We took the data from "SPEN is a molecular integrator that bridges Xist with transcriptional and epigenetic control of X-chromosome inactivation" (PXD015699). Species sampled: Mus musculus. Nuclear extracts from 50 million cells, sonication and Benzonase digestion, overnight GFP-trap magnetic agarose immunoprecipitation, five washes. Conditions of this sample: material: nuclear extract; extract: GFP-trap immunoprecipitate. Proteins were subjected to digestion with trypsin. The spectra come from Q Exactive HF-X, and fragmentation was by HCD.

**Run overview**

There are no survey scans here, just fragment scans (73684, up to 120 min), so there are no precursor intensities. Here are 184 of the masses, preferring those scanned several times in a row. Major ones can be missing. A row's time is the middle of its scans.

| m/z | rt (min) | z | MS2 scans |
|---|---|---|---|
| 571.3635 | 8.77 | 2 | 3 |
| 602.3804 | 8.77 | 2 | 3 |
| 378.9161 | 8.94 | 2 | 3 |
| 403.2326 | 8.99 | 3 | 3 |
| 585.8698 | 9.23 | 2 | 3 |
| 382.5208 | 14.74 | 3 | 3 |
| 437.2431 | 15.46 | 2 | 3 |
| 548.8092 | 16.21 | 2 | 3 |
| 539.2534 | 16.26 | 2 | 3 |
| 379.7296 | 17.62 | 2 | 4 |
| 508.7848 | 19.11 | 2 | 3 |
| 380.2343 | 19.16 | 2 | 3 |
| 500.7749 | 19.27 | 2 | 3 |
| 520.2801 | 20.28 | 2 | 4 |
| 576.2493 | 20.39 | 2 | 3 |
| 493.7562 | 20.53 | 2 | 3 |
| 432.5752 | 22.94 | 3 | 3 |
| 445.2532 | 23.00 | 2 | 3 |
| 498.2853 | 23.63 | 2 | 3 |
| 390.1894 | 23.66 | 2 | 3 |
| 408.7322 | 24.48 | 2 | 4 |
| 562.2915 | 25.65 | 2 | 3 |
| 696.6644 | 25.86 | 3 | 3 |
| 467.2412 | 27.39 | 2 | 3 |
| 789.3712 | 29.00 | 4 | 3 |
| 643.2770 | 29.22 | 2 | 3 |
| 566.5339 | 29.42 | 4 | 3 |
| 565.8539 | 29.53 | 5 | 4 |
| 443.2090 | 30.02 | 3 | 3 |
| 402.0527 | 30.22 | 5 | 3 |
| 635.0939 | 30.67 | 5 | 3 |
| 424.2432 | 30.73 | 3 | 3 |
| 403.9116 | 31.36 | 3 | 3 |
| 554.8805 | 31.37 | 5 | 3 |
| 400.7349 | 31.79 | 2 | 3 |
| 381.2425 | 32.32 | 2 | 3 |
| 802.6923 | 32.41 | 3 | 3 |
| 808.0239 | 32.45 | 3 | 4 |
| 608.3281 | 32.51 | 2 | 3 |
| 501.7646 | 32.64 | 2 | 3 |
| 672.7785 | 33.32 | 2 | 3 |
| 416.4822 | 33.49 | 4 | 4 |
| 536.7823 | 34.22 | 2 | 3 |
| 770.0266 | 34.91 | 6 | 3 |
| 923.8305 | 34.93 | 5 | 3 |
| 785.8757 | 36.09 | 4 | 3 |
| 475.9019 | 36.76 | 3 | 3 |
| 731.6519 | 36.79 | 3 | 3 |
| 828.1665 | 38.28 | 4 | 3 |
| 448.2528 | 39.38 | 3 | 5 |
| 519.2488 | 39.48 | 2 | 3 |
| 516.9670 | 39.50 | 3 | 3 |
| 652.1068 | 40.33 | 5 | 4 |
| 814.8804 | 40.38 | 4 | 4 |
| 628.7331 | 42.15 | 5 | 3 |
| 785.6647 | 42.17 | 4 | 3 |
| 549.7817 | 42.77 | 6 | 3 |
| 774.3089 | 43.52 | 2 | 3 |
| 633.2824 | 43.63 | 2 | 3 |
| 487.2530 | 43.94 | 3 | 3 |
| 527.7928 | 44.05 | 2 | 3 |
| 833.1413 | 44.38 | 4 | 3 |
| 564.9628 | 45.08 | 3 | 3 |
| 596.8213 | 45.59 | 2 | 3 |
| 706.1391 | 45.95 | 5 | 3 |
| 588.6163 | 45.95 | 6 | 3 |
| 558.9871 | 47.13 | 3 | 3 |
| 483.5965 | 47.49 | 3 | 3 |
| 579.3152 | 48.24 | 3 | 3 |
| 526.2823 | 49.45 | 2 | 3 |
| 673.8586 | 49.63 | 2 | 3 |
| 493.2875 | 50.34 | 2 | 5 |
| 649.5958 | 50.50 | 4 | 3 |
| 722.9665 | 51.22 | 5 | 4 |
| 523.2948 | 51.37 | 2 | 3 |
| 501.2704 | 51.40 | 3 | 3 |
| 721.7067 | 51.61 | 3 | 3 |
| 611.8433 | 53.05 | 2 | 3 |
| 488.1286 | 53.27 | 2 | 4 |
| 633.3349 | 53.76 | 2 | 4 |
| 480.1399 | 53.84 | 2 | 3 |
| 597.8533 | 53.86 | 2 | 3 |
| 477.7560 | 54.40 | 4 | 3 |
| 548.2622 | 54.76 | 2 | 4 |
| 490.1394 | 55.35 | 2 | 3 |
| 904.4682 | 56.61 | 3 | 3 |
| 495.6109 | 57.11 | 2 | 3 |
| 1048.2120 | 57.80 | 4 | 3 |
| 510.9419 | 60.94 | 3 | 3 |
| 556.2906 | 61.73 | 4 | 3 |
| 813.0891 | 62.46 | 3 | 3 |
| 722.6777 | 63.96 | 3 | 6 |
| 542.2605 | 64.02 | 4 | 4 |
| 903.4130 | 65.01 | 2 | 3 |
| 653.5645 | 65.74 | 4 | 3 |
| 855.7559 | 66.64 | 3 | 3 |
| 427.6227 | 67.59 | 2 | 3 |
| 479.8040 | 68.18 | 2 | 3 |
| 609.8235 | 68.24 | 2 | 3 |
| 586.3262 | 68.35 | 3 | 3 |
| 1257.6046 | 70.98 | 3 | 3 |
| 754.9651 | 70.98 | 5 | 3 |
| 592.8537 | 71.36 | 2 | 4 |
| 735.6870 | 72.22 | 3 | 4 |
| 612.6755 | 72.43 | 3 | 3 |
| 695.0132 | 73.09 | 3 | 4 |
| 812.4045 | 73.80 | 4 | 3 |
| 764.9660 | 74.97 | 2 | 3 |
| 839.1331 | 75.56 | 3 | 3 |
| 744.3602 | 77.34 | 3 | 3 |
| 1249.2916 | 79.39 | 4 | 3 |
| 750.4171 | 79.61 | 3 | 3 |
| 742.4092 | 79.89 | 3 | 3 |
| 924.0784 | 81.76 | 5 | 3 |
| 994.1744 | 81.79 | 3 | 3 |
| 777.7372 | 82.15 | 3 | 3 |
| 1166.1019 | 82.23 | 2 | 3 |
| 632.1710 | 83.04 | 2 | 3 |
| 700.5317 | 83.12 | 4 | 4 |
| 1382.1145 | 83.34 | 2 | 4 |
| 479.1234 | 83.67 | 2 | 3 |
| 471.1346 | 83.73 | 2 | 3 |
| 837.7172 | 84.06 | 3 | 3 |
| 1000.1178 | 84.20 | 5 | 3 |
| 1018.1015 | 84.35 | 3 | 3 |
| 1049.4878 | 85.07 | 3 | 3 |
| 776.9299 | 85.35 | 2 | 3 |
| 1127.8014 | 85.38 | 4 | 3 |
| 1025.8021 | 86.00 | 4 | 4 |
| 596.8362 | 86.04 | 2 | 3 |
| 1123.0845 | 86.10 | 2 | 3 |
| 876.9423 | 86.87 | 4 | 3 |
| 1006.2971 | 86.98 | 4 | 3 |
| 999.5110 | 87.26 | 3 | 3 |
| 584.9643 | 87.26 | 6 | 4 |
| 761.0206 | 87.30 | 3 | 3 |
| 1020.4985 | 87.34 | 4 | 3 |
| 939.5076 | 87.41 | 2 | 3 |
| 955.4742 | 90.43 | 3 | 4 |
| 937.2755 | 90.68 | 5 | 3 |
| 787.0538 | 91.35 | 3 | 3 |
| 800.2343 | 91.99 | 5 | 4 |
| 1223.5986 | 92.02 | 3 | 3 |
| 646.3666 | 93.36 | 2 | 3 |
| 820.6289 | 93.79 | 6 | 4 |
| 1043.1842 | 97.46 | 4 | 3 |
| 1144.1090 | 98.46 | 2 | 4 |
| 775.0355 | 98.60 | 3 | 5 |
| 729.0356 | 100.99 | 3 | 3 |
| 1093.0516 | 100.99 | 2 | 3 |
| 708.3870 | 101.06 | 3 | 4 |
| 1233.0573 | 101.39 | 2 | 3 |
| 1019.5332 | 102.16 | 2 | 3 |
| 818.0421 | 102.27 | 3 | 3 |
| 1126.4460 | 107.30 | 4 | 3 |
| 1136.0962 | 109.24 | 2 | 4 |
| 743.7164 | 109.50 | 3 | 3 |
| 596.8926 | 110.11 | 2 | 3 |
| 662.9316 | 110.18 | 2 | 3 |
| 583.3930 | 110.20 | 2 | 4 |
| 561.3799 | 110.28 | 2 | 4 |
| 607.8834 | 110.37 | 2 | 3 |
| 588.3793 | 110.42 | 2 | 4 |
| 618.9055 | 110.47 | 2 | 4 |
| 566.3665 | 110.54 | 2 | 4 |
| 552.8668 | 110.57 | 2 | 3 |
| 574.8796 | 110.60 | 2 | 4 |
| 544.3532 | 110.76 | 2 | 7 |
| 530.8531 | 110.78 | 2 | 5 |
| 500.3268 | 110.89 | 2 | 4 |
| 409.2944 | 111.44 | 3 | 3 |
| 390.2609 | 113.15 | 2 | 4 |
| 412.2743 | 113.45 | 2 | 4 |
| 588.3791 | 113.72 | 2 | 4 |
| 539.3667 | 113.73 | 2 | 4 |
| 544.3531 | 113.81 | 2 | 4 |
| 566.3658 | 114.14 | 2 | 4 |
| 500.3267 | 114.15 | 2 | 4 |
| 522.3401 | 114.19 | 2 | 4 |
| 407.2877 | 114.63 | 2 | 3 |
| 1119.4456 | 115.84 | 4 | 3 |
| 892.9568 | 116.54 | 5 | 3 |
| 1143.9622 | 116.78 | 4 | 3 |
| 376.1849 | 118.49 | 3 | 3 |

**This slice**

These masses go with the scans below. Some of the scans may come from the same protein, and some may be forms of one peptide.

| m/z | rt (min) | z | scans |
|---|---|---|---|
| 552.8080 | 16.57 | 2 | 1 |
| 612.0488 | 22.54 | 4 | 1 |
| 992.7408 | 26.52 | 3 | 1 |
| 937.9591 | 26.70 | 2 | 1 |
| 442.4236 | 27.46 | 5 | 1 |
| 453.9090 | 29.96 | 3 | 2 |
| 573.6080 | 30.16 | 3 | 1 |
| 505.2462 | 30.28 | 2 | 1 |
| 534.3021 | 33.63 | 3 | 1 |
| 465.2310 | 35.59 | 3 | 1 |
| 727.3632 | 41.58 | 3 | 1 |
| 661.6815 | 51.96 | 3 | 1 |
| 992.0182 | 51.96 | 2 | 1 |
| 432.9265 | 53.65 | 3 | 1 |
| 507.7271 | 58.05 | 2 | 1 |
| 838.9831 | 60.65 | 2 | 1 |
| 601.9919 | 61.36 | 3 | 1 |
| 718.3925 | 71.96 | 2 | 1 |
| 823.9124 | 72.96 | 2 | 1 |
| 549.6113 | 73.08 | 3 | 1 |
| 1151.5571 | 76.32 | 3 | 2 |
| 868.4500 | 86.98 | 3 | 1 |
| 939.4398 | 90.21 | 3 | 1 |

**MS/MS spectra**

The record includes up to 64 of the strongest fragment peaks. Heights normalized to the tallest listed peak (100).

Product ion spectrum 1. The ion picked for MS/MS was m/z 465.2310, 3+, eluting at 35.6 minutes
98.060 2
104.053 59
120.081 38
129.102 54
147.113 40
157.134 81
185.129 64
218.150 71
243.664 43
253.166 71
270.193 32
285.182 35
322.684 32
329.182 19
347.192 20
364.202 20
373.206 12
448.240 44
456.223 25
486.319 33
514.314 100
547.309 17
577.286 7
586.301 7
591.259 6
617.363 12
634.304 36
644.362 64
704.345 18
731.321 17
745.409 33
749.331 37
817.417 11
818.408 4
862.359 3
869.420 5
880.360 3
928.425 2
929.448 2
Candidate peptides:
1. LRPFMDGETEAK | 0.99
Protein: Kinesin-like protein KIF22 (Kif22, Q3V300)
Annotation: 147.113 is y1 +K, 218.150 is y2 +A, 347.192 is y3 +E, 448.240 is y4 +T, 577.286 is y5 +E, 634.304 is y6 +G, 749.331 is y7 +D, 270.193 is b2 +LR, 514.314 is b4 +PF, 129.102 is y1-H2O, 329.182 is y3-H2O, 731.321 is y7-H2O, 862.359 is y8-H2O, 253.166 is b2-NH3, 486.319 is a4, 104.053 is immonium M, 120.081 is immonium F

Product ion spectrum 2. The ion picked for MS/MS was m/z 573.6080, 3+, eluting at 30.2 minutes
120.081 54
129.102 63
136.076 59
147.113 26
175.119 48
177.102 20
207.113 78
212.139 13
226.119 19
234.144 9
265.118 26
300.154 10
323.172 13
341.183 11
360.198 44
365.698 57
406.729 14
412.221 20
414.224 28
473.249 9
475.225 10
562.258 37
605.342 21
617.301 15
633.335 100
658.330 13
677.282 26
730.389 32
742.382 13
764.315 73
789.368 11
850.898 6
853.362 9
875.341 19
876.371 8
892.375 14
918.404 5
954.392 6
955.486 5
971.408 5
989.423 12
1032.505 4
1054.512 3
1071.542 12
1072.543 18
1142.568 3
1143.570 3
Candidate peptides:
1. LSRFEPPQSDSDGQR | 0.99
Protein: U2 snRNP-associated SURP motif-containing protein (U2surp, Q6NV83)
Annotation: 175.119 is y1 +R, 360.198 is y3 +GQ, 475.225 is y4 +D, 562.258 is y5 +S, 677.282 is y6 +D, 764.315 is y7 +S, 892.375 is y8 +Q, 989.423 is y9 +P, 633.335 is b5, 730.389 is b6 +P, 365.698 is b6²⁺, 414.224 is b7²⁺ +P, 875.341 is y8-NH3, 971.408 is y9-H2O, 605.342 is a5, 226.119 is PQ internal, 323.172 is PPQ internal, 120.081 is immonium F

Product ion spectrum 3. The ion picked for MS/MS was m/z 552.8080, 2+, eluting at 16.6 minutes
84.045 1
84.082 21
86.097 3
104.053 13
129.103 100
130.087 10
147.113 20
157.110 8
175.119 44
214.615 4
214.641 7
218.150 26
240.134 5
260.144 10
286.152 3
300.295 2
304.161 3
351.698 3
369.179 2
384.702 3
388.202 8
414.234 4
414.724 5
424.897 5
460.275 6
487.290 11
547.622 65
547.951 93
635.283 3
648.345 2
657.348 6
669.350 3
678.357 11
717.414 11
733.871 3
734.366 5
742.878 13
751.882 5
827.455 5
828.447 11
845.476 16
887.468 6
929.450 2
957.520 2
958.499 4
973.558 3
Candidate peptides:
1. MKQKELEAK | 0.99
Protein: Kinesin-like protein KIF22 (Kif22, Q3V300)
Annotation: 147.113 is y1 +K, 218.150 is y2 +A, 460.275 is y4 +LE, 717.414 is y6 +KE, 845.476 is y7 +Q, 973.558 is y8 +K, 487.290 is y8²⁺, 260.144 is b2 +MK, 388.202 is b3 +Q, 887.468 is b7, 958.499 is b8 +A, 129.103 is y1-H2O, 130.087 is y1-NH3, 827.455 is y7-H2O, 828.447 is y7-NH3, 414.234 is y7-H2O²⁺, 414.724 is y7-NH3²⁺, 84.045 is immonium E-H2O, 84.082 is immonium K-NH3, 86.097 is immonium L/I, 104.053 is immonium M

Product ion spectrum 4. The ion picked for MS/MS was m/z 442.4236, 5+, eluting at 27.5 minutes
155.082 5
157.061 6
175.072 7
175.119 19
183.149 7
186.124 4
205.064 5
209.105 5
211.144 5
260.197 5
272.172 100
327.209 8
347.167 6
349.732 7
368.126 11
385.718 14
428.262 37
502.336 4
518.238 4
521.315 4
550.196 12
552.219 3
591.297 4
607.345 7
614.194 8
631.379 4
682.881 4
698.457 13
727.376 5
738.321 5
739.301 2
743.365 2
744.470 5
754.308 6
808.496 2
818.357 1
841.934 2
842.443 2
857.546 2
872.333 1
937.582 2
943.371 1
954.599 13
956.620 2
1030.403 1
Candidate peptides:
1. SSDVHSSGSSDAHPLLENKLK | 0.90
Protein: a variant or close relative of U2 snRNP-associated SURP motif-containing protein (U2surp, Q6NV83)
Annotation: 260.197 is y2 +LK, 502.336 is y4 +NK, 631.379 is y5 +E, 857.546 is y7 +LL, 954.599 is y8 +P, 682.881 is y12²⁺, 841.934 is y16²⁺, 175.072 is b2 +SS, 157.061 is b2-H2O, 739.301 is b8-H2O, 842.443 is y16²⁺ isotope
Probably co-isolated: M[+15.9949]GYMDPR (2+), giving 175.119 is y1, 205.064 is b2, 272.172 is y2, 368.126 is b3, 518.238 is y4, 614.194 is b5, 738.321 is y6

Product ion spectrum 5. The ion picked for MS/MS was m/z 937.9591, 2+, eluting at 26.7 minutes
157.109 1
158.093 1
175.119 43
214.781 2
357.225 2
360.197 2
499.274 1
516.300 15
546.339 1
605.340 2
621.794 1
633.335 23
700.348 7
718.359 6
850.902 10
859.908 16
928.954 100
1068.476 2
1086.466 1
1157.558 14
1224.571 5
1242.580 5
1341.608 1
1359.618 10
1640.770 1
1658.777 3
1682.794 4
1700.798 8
Relative to scan 2, the neutral mass is about 156.10 Da heavier. Recurring here: that scan's b5 and y1. Shifted by that mass: that scan's y3 to 516.300 (y4 here), y5 to 718.359 (y6 here).
Candidate peptides:
1. LSRFEPPQSDSDGQRR | 0.90
Protein: U2 snRNP-associated SURP motif-containing protein (U2surp, Q6NV83)
Annotation: 175.119 is y1 +R, 516.300 is y4 +GQR, 718.359 is y6 +SD, 1242.580 is y11, 621.794 is y11²⁺, 357.225 is b3 +LSR, 633.335 is b5 +FE, 1157.558 is b10, 1359.618 is b12 +SD, 1700.798 is b15 +GQR, 850.902 is b15²⁺, 157.109 is y1-H2O, 158.093 is y1-NH3, 499.274 is y4-NH3, 700.348 is y6-H2O, 1224.571 is y11-H2O, 1341.608 is b12-H2O, 1682.794 is b15-H2O, 605.340 is a5, 928.954 is precursor-H2O²⁺

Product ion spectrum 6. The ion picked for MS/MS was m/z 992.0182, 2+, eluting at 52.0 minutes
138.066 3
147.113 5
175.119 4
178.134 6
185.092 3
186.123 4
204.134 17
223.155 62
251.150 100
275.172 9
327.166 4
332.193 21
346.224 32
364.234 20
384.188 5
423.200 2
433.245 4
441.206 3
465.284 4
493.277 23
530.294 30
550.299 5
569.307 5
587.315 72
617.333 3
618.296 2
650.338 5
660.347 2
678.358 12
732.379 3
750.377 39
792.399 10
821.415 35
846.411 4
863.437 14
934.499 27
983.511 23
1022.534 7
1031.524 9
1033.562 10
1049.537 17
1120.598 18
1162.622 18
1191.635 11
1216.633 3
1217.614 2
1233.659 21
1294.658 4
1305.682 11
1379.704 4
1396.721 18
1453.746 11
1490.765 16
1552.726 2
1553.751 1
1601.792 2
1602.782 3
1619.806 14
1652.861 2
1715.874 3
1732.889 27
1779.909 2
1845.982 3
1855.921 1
Candidate peptides:
1. HLLEGQNASVLAYGPTGAGK | 0.99
Protein: Kinesin-like protein KIF22 (Kif22, Q3V300)
Annotation: 147.113 is y1 +K, 204.134 is y2 +G, 275.172 is y3 +A, 332.193 is y4 +G, 433.245 is y5 +T, 530.294 is y6 +P, 587.315 is y7 +G, 750.377 is y8 +Y, 821.415 is y9 +A, 934.499 is y10 +L, 1033.562 is y11 +V, 1120.598 is y12 +S, 1191.635 is y13 +A, 1305.682 is y14 +N, 1490.765 is y16 +GQ, 1619.806 is y17 +E, 1732.889 is y18 +L, 1845.982 is y19 +L, 251.150 is b2 +HL, 364.234 is b3 +L, 493.277 is b4 +E, 550.299 is b5 +G, 678.358 is b6 +Q, 792.399 is b7 +N, 863.437 is b8 +A, 1049.537 is b10 +SV, 1162.622 is b11 +L, 1233.659 is b12 +A, 617.333 is b12²⁺, 1396.721 is b13 +Y, 1453.746 is b14 +G, 1779.909 is b18, 186.123 is y2-H2O, 569.307 is y7-H2O, 1601.792 is y17-H2O, 1602.782 is y17-NH3, 1715.874 is y18-NH3, 346.224 is b3-H2O, 660.347 is b6-H2O, 846.411 is b8-NH3, 1031.524 is b10-H2O, 1216.633 is b12-NH3, 1379.704 is b13-NH3, 223.155 is a2, 465.284 is a4, 983.511 is precursor-NH3²⁺, 327.166 is PTGA internal, 384.188 is PTGAG internal

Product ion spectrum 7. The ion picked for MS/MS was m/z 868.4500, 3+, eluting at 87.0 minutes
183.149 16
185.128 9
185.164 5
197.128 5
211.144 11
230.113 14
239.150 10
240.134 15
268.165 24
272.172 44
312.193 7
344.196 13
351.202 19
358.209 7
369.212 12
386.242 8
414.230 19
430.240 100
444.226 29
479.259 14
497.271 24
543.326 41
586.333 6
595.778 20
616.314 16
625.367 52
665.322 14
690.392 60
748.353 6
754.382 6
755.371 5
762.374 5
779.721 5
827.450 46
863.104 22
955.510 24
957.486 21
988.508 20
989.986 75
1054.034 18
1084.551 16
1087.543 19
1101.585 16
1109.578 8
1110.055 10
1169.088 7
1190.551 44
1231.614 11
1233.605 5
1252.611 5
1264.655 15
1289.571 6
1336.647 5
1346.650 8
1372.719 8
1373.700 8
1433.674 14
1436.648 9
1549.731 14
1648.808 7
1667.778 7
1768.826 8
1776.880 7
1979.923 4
Candidate peptides:
1. PGLTQKPITSFSDFEQHFLPASR | 0.99
Protein: Kinesin-like protein KIF22 (Kif22, Q3V300)
Annotation: 430.240 is y4, 543.326 is y5 +L, 690.392 is y6 +F, 827.450 is y7 +H, 414.230 is y7²⁺, 955.510 is y8 +Q, 1084.551 is y9 +E, 1231.614 is y10 +F, 616.314 is y10²⁺, 1346.650 is y11 +D, 1433.674 is y12 +S, 1667.778 is y14 +SF, 1768.826 is y15 +T, 989.986 is y17²⁺ +PI, 1054.034 is y18²⁺ +K, 268.165 is b3 +PGL, 369.212 is b4 +T, 497.271 is b5 +Q, 625.367 is b6 +K, 1372.719 is b13, 1648.808 is b15 +FE, 1776.880 is b16 +Q, 1087.543 is b19²⁺ +HFL, 351.202 is b4-H2O, 479.259 is b5-H2O, 183.149 is PI-CO internal, 211.144 is PI internal, 230.113 is TQ internal, 312.193 is PIT internal, 358.209 is TQK internal

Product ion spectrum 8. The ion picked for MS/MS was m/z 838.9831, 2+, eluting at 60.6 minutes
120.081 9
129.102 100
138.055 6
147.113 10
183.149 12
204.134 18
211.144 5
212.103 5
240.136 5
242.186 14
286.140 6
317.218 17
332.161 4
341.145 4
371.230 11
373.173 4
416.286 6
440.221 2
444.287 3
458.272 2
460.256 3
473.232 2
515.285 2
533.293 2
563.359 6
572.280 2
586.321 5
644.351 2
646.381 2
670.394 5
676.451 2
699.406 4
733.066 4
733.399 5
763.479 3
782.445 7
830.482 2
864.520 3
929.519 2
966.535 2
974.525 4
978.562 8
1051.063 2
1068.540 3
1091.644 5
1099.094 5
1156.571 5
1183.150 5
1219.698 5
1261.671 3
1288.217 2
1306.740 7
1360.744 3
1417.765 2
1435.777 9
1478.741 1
Candidate peptides:
1. LKESGAINTSLFVLGK | 0.99
Protein: Kinesin-like protein KIF22 (Kif22, Q3V300)
Annotation: 147.113 is y1 +K, 204.134 is y2 +G, 317.218 is y3 +L, 416.286 is y4 +V, 563.359 is y5 +F, 676.451 is y6 +L, 763.479 is y7 +S, 864.520 is y8 +T, 978.562 is y9 +N, 1091.644 is y10 +I, 1219.698 is y12 +GA, 1306.740 is y13 +S, 1435.777 is y14 +E, 782.445 is y15²⁺ +K, 242.186 is b2 +LK, 371.230 is b3 +E, 515.285 is b5 +SG, 586.321 is b6 +A, 699.406 is b7 +I, 1261.671 is b12, 1360.744 is b13 +V, 129.102 is y1-H2O, 1417.765 is y14-H2O, 830.482 is precursor-NH3²⁺, 120.081 is immonium F

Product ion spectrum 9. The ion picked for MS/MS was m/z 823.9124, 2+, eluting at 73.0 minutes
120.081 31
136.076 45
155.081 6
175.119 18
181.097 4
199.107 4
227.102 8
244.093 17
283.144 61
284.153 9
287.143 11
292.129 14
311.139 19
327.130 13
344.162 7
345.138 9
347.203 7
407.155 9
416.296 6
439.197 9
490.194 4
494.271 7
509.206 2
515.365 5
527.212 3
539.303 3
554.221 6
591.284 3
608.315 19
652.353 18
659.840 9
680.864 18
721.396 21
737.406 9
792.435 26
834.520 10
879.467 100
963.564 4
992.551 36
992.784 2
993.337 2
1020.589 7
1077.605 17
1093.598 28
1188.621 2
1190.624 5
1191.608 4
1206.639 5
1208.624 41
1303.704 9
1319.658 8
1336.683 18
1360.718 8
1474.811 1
Candidate peptides:
1. FYQDTISALNFTAR | 0.99
Protein: Kinesin-like protein KIF22 (Kif22, Q3V300)
Annotation: 175.119 is y1 +R, 347.203 is y3 +TA, 494.271 is y4 +F, 608.315 is y5 +N, 721.396 is y6 +L, 792.435 is y7 +A, 879.467 is y8 +S, 992.551 is y9 +I, 1093.598 is y10 +T, 1208.624 is y11 +D, 1336.683 is y12 +Q, 311.139 is b2 +FY, 439.197 is b3 +Q, 554.221 is b4 +D, 591.284 is y5-NH3, 1190.624 is y11-H2O, 1191.608 is y11-NH3, 1319.658 is y12-NH3, 659.840 is y12-H2O²⁺, 283.144 is a2, 244.093 is QD internal, 292.129 is YQ internal, 327.130 is QDT-H2O internal, 345.138 is QDT internal, 407.155 is YQD internal, 120.081 is immonium F, 136.076 is immonium Y

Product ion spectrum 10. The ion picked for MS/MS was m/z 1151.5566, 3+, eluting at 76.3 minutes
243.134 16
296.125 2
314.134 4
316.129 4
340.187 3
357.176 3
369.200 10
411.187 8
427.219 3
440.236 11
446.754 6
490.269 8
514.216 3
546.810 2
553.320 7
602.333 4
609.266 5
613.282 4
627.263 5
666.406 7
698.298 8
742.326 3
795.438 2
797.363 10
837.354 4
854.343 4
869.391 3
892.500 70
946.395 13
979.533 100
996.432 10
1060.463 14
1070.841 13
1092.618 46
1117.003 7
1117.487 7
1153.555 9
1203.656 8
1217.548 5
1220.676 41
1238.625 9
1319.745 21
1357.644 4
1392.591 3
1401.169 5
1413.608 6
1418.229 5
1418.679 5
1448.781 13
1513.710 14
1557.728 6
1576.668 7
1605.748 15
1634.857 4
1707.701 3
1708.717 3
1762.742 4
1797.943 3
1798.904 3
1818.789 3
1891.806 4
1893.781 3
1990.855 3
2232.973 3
Candidate peptides:
1. LEPSPESEAVEKDEDYWEVQISPELLAHGR | 0.99
Protein: Kinesin-like protein KIF22 (Kif22, Q3V300)
Annotation: 369.200 is y3 +HGR, 440.236 is y4 +A, 553.320 is y5 +L, 666.406 is y6 +L, 892.500 is y8 +PE, 446.754 is y8²⁺, 979.533 is y9 +S, 490.269 is y9²⁺, 1092.618 is y10 +I, 546.810 is y10²⁺, 1220.676 is y11 +Q, 1319.745 is y12 +V, 1448.781 is y13 +E, 1634.857 is y14 +W, 1797.943 is y15 +Y, 1513.710 is y26²⁺, 1070.841 is y28³⁺ +PS, 243.134 is b2 +LE, 340.187 is b3 +P, 427.219 is b4 +S, 869.391 is b8, 1818.789 is b16, 2232.973 is b19 +WEV, 1117.003 is b19²⁺, 1203.656 is y11-NH3, 602.333 is y11-NH3²⁺, 296.125 is EPS-H2O internal, 314.134 is EPS internal, 316.129 is WE internal, 357.176 is EVQ internal, 411.187 is EPSP internal, 514.216 is PESEA internal, 613.282 is PESEAV internal, 627.263 is PSPESE internal

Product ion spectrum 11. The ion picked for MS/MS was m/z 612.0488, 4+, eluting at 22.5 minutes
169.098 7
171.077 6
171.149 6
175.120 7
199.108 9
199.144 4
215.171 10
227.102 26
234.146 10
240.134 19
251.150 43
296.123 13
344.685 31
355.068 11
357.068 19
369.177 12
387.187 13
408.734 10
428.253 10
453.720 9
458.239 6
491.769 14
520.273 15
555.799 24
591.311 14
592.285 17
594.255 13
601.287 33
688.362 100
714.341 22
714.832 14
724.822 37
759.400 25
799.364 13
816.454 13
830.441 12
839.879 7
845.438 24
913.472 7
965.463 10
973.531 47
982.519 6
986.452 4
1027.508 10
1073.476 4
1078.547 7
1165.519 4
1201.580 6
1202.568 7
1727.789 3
Candidate peptides:
1. KAKGPEEESTGSPESTAAPASASQK | 0.90
Protein: Kinesin-like protein KIF22 (Kif22, Q3V300)
Annotation: 520.273 is y5, 591.311 is y6 +A, 688.362 is y7 +P, 344.685 is y7²⁺, 759.400 is y8 +A, 830.441 is y9 +A, 1201.580 is b12, 601.287 is b12²⁺, 714.341 is b14²⁺ +PE, 913.472 is y10-H2O, 592.285 is b12-H2O²⁺, 799.364 is b16-H2O²⁺, 240.134 is AAP internal

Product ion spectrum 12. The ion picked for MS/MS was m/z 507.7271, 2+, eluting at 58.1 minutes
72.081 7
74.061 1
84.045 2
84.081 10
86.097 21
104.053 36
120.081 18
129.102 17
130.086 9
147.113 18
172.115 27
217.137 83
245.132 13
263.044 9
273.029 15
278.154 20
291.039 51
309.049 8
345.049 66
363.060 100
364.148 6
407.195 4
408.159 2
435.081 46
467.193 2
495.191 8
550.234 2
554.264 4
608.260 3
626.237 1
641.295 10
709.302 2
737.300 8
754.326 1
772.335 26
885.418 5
Candidate peptides:
1. MIM[+15.9949]S[-18.0106]FEMK | 0.60
2. M[+15.9949]IMS[-18.0106]FEMK | 0.10
The peaks do not settle the modification site.
Protein: U2 snRNP-associated SURP motif-containing protein (U2surp, Q6NV83), if the peptide is right
Annotation, assuming the first: 147.113 is y1 +K, 278.154 is y2 +M, 407.195 is y3 +E, 554.264 is y4 +F, 245.132 is b2 +MI, 608.260 is b5 +M[+15.9949]S[-18.0106]F, 737.300 is b6 +E, 129.102 is y1-H2O, 130.086 is y1-NH3, 217.137 is a2, 709.302 is a6, 408.159 is FEM internal, 84.045 is immonium E-H2O, 84.081 is immonium K-NH3, 86.097 is immonium L/I, 104.053 is immonium M, 120.081 is immonium F

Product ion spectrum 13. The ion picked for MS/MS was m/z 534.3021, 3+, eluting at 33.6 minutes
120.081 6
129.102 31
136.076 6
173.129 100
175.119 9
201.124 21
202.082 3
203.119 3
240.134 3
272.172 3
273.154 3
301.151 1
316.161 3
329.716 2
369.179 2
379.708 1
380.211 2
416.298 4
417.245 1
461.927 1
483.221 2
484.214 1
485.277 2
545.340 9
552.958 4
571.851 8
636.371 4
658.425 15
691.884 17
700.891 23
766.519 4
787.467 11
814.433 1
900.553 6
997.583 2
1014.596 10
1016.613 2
Candidate peptides:
1. TVEEKNLEIERLK | 0.99
Protein: Kinesin-like protein KIF22 (Kif22, Q3V300)
Annotation: 416.298 is y3 +RLK, 545.340 is y4 +E, 658.425 is y5 +I, 329.716 is y5²⁺, 787.467 is y6 +E, 900.553 is y7 +L, 1014.596 is y8 +N, 571.851 is y9²⁺ +K, 636.371 is y10²⁺ +E, 700.891 is y11²⁺ +E, 201.124 is b2 +TV, 814.433 is b7, 129.102 is y1-H2O, 691.884 is y11-H2O²⁺, 173.129 is a2

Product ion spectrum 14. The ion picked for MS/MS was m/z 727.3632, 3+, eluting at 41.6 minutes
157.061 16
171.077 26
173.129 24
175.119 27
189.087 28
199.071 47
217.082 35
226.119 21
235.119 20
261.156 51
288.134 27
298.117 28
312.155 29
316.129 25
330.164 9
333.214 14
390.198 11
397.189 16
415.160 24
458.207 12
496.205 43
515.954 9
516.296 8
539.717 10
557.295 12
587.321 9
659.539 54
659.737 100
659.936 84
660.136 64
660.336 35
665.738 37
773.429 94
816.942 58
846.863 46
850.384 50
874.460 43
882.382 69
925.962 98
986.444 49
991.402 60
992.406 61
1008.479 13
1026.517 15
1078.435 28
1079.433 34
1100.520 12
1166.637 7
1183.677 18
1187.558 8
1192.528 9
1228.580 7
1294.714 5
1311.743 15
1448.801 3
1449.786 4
Candidate peptides:
1. ESLCDSPHQNLSRPLLENK | 0.99
Protein: U2 snRNP-associated SURP motif-containing protein (U2surp, Q6NV83)
Annotation: 261.156 is y2 +NK, 390.198 is y3 +E, 1183.677 is y10, 1311.743 is y11 +Q, 1448.801 is y12 +H, 773.429 is y13²⁺ +P, 816.942 is y14²⁺ +S, 874.460 is y15²⁺ +D, 925.962 is y16²⁺ +C, 217.082 is b2 +ES, 330.164 is b3 +L, 1166.637 is y10-NH3, 1294.714 is y11-NH3, 199.071 is b2-H2O, 312.155 is b3-H2O, 415.160 is b4-H2O, 1008.479 is b18-H2O²⁺, 189.087 is a2

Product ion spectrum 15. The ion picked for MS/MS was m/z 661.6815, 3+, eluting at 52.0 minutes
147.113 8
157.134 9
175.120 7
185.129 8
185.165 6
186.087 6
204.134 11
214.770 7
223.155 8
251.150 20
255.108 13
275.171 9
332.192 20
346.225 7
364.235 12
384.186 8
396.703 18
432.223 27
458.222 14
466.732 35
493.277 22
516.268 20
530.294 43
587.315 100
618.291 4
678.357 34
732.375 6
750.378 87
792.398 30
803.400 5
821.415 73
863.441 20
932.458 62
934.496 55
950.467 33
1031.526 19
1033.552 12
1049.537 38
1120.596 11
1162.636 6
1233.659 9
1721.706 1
The same neutral mass as scan 6, in a different charge state and at about the same time. The peaks in common include scan 6's y3, y4, y6, y7, y8, y9, y10 and y12.
Candidate peptides:
1. HLLEGQNASVLAYGPTGAGK | 0.99
Protein: Kinesin-like protein KIF22 (Kif22, Q3V300)
Annotation: 147.113 is y1 +K, 204.134 is y2 +G, 275.171 is y3 +A, 332.192 is y4 +G, 530.294 is y6 +PT, 587.315 is y7 +G, 750.378 is y8 +Y, 821.415 is y9 +A, 934.496 is y10 +L, 1120.596 is y12 +SV, 251.150 is b2 +HL, 364.235 is b3 +L, 493.277 is b4 +E, 678.357 is b6 +GQ, 792.398 is b7 +N, 396.703 is b7²⁺, 863.441 is b8 +A, 432.223 is b8²⁺, 950.467 is b9 +S, 1049.537 is b10 +V, 1233.659 is b12 +LA, 732.375 is y8-H2O, 803.400 is y9-H2O, 346.225 is b3-H2O, 932.458 is b9-H2O, 466.732 is b9-H2O²⁺, 1031.526 is b10-H2O, 516.268 is b10-H2O²⁺, 223.155 is a2, 157.134 is LA-CO internal, 185.129 is LA internal, 186.087 is GQ internal, 384.186 is PTGAG internal

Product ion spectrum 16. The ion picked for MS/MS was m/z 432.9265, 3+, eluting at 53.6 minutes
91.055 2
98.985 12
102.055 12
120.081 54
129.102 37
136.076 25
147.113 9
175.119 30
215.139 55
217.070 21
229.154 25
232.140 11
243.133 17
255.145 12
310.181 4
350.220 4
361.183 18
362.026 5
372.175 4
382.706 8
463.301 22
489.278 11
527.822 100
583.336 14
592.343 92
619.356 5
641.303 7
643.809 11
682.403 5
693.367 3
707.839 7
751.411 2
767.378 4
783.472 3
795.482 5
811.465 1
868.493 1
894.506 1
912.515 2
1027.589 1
Candidate peptides:
1. LEEILRGLTPR | 0.98
Protein: U2 snRNP-associated SURP motif-containing protein (U2surp, Q6NV83)
Annotation: 175.119 is y1 +R, 350.220 is y6²⁺, 463.301 is y8²⁺ +IL, 527.822 is y9²⁺ +E, 592.343 is y10²⁺ +E, 243.133 is b2 +LE, 372.175 is b3 +E, 811.465 is b7, 255.145 is y2-NH3, 682.403 is y6-NH3, 795.482 is y7-NH3, 583.336 is y10-H2O²⁺, 215.139 is a2, 783.472 is a7, 102.055 is immonium E

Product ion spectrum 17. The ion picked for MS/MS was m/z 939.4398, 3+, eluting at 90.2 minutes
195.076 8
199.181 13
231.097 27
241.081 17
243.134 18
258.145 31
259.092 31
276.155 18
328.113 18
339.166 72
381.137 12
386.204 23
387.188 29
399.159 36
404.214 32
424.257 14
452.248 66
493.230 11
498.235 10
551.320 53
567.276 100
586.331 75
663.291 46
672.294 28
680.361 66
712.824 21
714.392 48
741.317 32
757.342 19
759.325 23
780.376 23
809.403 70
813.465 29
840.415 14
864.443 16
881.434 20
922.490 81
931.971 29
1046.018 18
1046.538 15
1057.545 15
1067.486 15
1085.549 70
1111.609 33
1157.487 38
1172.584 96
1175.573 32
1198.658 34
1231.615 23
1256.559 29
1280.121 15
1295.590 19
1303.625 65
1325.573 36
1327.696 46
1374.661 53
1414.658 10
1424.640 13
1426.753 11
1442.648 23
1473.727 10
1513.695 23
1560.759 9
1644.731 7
Candidate peptides:
1. EESAEGRPWDVSVAMSYLEIYQEK | 0.99
Protein: Kinesin-like protein KIF22 (Kif22, Q3V300)
Annotation: 276.155 is y2 +EK, 404.214 is y3 +Q, 567.276 is y4 +Y, 680.361 is y5 +I, 809.403 is y6 +E, 922.490 is y7 +L, 1085.549 is y8 +Y, 1172.584 is y9 +S, 1303.625 is y10 +M, 1374.661 is y11 +A, 1473.727 is y12 +V, 1560.759 is y13 +S, 259.092 is b2 +EE, 759.325 is b7, 1157.487 is b10 +PWD, 1256.559 is b11 +V, 672.294 is b12²⁺ +S, 1442.648 is b13 +V, 1513.695 is b14 +A, 757.342 is b14²⁺, 1644.731 is b15 +M, 258.145 is y2-H2O, 386.204 is y3-H2O, 387.188 is y3-NH3, 241.081 is b2-H2O, 328.113 is b3-H2O, 741.317 is b7-H2O, 1325.573 is b12-H2O, 663.291 is b12-H2O²⁺, 1424.640 is b13-H2O, 712.824 is b13-H2O²⁺, 231.097 is a2, 1414.658 is a13, 243.134 is LE internal, 493.230 is SYLE internal, 498.235 is PWDV internal

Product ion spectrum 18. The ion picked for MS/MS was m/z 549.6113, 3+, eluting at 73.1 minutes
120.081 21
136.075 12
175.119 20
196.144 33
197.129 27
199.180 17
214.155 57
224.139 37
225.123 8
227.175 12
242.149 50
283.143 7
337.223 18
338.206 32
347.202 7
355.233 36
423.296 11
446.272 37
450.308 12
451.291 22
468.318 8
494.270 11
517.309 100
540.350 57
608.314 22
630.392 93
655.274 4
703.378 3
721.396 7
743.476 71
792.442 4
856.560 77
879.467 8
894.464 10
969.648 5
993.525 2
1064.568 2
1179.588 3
The same neutral mass as scan 9, in a different charge state and at about the same time. Shared peaks include scan 9's y1, y3, y4, y5, y6, y7 and y8.
Candidate peptides:
1. FYQDTISALNFTAR | 0.90
Protein: Kinesin-like protein KIF22 (Kif22, Q3V300)
Annotation: 175.119 is y1 +R, 347.202 is y3 +TA, 494.270 is y4 +F, 608.314 is y5 +N, 721.396 is y6 +L, 792.442 is y7 +A, 879.467 is y8 +S, 655.274 is b5, 703.378 is y6-H2O, 283.143 is a2, 120.081 is immonium F, 136.075 is immonium Y
Probably co-isolated: QLLLIAGLTR (2+), giving 242.149 is b2, 355.233 is b3, 446.272 is y4, 468.318 is b4, 517.309 is y5, 630.392 is y6, 743.476 is y7, 856.560 is y8, 969.648 is y9

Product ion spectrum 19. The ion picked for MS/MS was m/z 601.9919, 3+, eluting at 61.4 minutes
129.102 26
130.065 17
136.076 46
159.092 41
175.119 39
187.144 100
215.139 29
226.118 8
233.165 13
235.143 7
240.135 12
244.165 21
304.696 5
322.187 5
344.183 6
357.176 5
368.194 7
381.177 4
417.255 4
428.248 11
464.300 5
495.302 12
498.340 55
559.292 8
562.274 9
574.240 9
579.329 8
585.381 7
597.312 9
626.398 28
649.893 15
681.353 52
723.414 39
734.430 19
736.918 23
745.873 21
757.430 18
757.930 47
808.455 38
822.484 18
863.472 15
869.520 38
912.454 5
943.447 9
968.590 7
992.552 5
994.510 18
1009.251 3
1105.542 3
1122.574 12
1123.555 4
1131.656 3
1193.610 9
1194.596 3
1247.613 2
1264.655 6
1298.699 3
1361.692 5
Candidate peptides:
1. STQQEVYVGSVQPILR | 0.99
Protein: Kinesin-like protein KIF22 (Kif22, Q3V300)
Annotation: 175.119 is y1 +R, 498.340 is y4 +PIL, 626.398 is y5 +Q, 869.520 is y8 +GSV, 968.590 is y9 +V, 1131.656 is y10 +Y, 357.176 is QEV internal, 136.076 is immonium Y

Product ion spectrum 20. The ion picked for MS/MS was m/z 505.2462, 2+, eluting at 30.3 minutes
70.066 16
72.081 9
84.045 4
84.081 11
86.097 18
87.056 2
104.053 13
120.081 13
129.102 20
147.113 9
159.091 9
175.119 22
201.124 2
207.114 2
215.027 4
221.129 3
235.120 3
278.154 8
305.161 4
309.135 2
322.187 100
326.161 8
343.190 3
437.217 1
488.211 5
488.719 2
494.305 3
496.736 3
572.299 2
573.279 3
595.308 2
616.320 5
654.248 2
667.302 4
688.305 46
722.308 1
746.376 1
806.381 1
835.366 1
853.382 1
Candidate peptides:
1. WRTEDFR | 0.95
Protein: U2 snRNP-associated SURP motif-containing protein (U2surp, Q6NV83)
Annotation: 175.119 is y1 +R, 322.187 is y2 +F, 437.217 is y3 +D, 667.302 is y5 +TE, 343.190 is b2 +WR, 573.279 is b4 +TE, 688.305 is b5 +D, 835.366 is b6 +F, 305.161 is y2-NH3, 806.381 is y6-NH3, 326.161 is b2-NH3, 496.736 is precursor-NH3²⁺, 84.045 is immonium E-H2O, 120.081 is immonium F, 159.091 is immonium W

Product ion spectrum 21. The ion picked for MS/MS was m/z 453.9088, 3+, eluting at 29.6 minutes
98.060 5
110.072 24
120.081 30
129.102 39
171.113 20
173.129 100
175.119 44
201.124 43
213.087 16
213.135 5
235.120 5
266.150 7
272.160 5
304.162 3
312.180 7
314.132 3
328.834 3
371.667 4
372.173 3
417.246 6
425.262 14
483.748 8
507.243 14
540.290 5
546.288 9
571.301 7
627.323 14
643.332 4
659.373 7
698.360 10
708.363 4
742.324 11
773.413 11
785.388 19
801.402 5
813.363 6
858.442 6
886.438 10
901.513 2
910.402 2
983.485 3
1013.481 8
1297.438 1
Against scan 13, this peptide measures about 241.18 Da lighter. Recurring here: scan 13's b2. Shifted by that mass: scan 13's y3 to 175.119 (y1 here), y4 to 304.162 (y2 here), y5 to 417.246 (y3 here), y6 to 546.288 (y4 here), y7 to 659.373 (y5 here).
Candidate peptides:
1. TVEEKNLEIER | 0.99
Protein: Kinesin-like protein KIF22 (Kif22, Q3V300)
Annotation: 175.119 is y1 +R, 304.162 is y2 +E, 417.246 is y3 +I, 546.288 is y4 +E, 659.373 is y5 +L, 773.413 is y6 +N, 901.513 is y7 +K, 201.124 is b2 +TV, 571.301 is y9-H2O²⁺, 173.129 is a2

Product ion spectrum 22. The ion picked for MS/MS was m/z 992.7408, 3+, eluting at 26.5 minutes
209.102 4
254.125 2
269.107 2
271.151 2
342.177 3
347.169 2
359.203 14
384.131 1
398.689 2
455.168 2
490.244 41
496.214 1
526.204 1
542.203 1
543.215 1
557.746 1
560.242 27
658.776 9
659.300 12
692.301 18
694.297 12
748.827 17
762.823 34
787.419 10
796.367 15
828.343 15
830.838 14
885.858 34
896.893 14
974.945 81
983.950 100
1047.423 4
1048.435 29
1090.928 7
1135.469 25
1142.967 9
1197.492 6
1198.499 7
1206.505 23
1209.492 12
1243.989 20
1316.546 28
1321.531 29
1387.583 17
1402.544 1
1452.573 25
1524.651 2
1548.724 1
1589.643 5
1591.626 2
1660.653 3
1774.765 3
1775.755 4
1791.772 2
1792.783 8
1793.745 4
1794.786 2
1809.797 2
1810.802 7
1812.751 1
Candidate peptides:
1. NRSSDVHSSGSSDAHMDASGPSDSDMPSR | 0.99
Protein: U2 snRNP-associated SURP motif-containing protein (U2surp, Q6NV83)
Annotation: 359.203 is y3 +PSR, 490.244 is y4 +M, 692.301 is y6 +SD, 496.214 is y9²⁺ +PSD, 1048.435 is y10 +G, 1135.469 is y11 +S, 1206.505 is y12 +A, 1321.531 is y13 +D, 1452.573 is y14 +M, 1589.643 is y15 +H, 830.838 is y16²⁺ +A, 1090.928 is y22²⁺, 271.151 is b2 +NR, 560.242 is b5 +SSD, 796.367 is b7 +VH, 398.689 is b7²⁺, 557.746 is b11²⁺, 1316.546 is b13 +SD, 658.776 is b13²⁺, 1387.583 is b14 +A, 694.297 is b14²⁺, 1524.651 is b15 +H, 762.823 is b15²⁺, 828.343 is b16²⁺ +M, 885.858 is b17²⁺ +D, 1142.967 is b23²⁺, 1243.989 is b25²⁺ +SD, 342.177 is y3-NH3, 254.125 is b2-NH3, 543.215 is b5-NH3, 209.102 is AH internal, 269.107 is HM internal, 384.131 is HMD internal, 455.168 is DAHM internal

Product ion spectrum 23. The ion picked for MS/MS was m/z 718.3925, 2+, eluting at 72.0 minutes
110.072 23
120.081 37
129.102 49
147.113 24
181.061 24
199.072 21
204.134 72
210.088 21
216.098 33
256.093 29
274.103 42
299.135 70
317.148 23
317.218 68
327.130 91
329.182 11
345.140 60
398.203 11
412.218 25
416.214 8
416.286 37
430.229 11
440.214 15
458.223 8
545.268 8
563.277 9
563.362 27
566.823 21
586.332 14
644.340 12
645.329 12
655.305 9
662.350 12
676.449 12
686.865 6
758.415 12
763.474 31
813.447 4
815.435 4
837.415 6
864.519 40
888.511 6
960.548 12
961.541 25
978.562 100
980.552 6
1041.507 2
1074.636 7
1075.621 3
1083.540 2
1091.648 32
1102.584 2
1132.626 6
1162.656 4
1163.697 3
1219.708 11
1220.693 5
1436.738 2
Against scan 8, this peptide measures about 241.18 Da lighter. Recurring here: scan 8's y2, y3, y4, y7, y8, y9, y10 and y12. Moved by the same mass: that scan's b5 to 274.103 (b3 here), b6 to 345.140 (b4 here), b7 to 458.223 (b5 here).
Candidate peptides:
1. ESGAINTSLFVLGK | 0.99
Protein: Kinesin-like protein KIF22 (Kif22, Q3V300)
Annotation: 147.113 is y1 +K, 204.134 is y2 +G, 317.218 is y3 +L, 416.286 is y4 +V, 763.474 is y7 +SLF, 864.519 is y8 +T, 978.562 is y9 +N, 1091.648 is y10 +I, 1219.708 is y12 +GA, 274.103 is b3 +ESG, 345.140 is b4 +A, 458.223 is b5 +I, 129.102 is y1-H2O, 960.548 is y9-H2O, 961.541 is y9-NH3, 199.072 is b2-H2O, 256.093 is b3-H2O, 327.130 is b4-H2O, 440.214 is b5-H2O, 655.305 is b7-H2O, 317.148 is a4, 430.229 is a5, 216.098 is NT internal, 329.182 is INT internal, 416.214 is INTS internal, 120.081 is immonium F

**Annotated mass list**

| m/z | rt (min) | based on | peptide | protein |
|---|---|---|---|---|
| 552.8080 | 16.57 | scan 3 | MKQKELEAK | Kif22 |
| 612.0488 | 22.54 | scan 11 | KAKGPEEESTGSPESTAAPASASQK | Kif22 |
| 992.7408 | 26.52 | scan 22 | NRSSDVHSSGSSDAHMDASGPSDSDMPSR | U2surp |
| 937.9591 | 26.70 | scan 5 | LSRFEPPQSDSDGQRR | U2surp |
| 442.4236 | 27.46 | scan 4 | SSDVHSSGSSDAHPLLENKLK | a variant or close relative of U2surp |
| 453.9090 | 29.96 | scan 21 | TVEEKNLEIER | Kif22 |
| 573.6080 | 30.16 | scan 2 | LSRFEPPQSDSDGQR | U2surp |
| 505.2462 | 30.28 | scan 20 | WRTEDFR | U2surp |
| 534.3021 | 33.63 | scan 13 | TVEEKNLEIERLK | Kif22 |
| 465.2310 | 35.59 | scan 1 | LRPFMDGETEAK | Kif22 |
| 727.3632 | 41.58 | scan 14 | ESLCDSPHQNLSRPLLENK | U2surp |
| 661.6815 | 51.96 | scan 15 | HLLEGQNASVLAYGPTGAGK | Kif22 |
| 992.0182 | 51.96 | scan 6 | HLLEGQNASVLAYGPTGAGK | Kif22 |
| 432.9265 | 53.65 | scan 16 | LEEILRGLTPR | U2surp |
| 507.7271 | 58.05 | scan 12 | MIM[+15.9949]S[-18.0106]FEMK (uncertain) | U2surp, if the peptide is right |
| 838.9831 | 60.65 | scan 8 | LKESGAINTSLFVLGK | Kif22 |
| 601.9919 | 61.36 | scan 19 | STQQEVYVGSVQPILR | Kif22 |
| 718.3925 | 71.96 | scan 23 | ESGAINTSLFVLGK | Kif22 |
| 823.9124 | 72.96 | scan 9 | FYQDTISALNFTAR | Kif22 |
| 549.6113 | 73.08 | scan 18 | FYQDTISALNFTAR | Kif22 |
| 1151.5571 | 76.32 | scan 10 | LEPSPESEAVEKDEDYWEVQISPELLAHGR | Kif22 |
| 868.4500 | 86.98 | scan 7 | PGLTQKPITSFSDFEQHFLPASR | Kif22 |
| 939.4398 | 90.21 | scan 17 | EESAEGRPWDVSVAMSYLEIYQEK | Kif22 |

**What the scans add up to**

- Scans 1, 3, 6, 7, 8, 9, 10, 11, 13, 15, 17, 18, 19, 21 and 23: 13 peptides of Kinesin-like protein KIF22 (Kif22, Q3V300). These scans cover residues 45-56, 93-128, 155-178, 203-225, 286-301, 346-359, 396-420, 469-490 and 555-584 of its 660 residues.
- Scans 2, 4, 5, 14, 16, 20 and 22: 7 peptides of U2 snRNP-associated SURP motif-containing protein (U2surp, Q6NV83) or of its close relatives. Scan 12 may belong here too.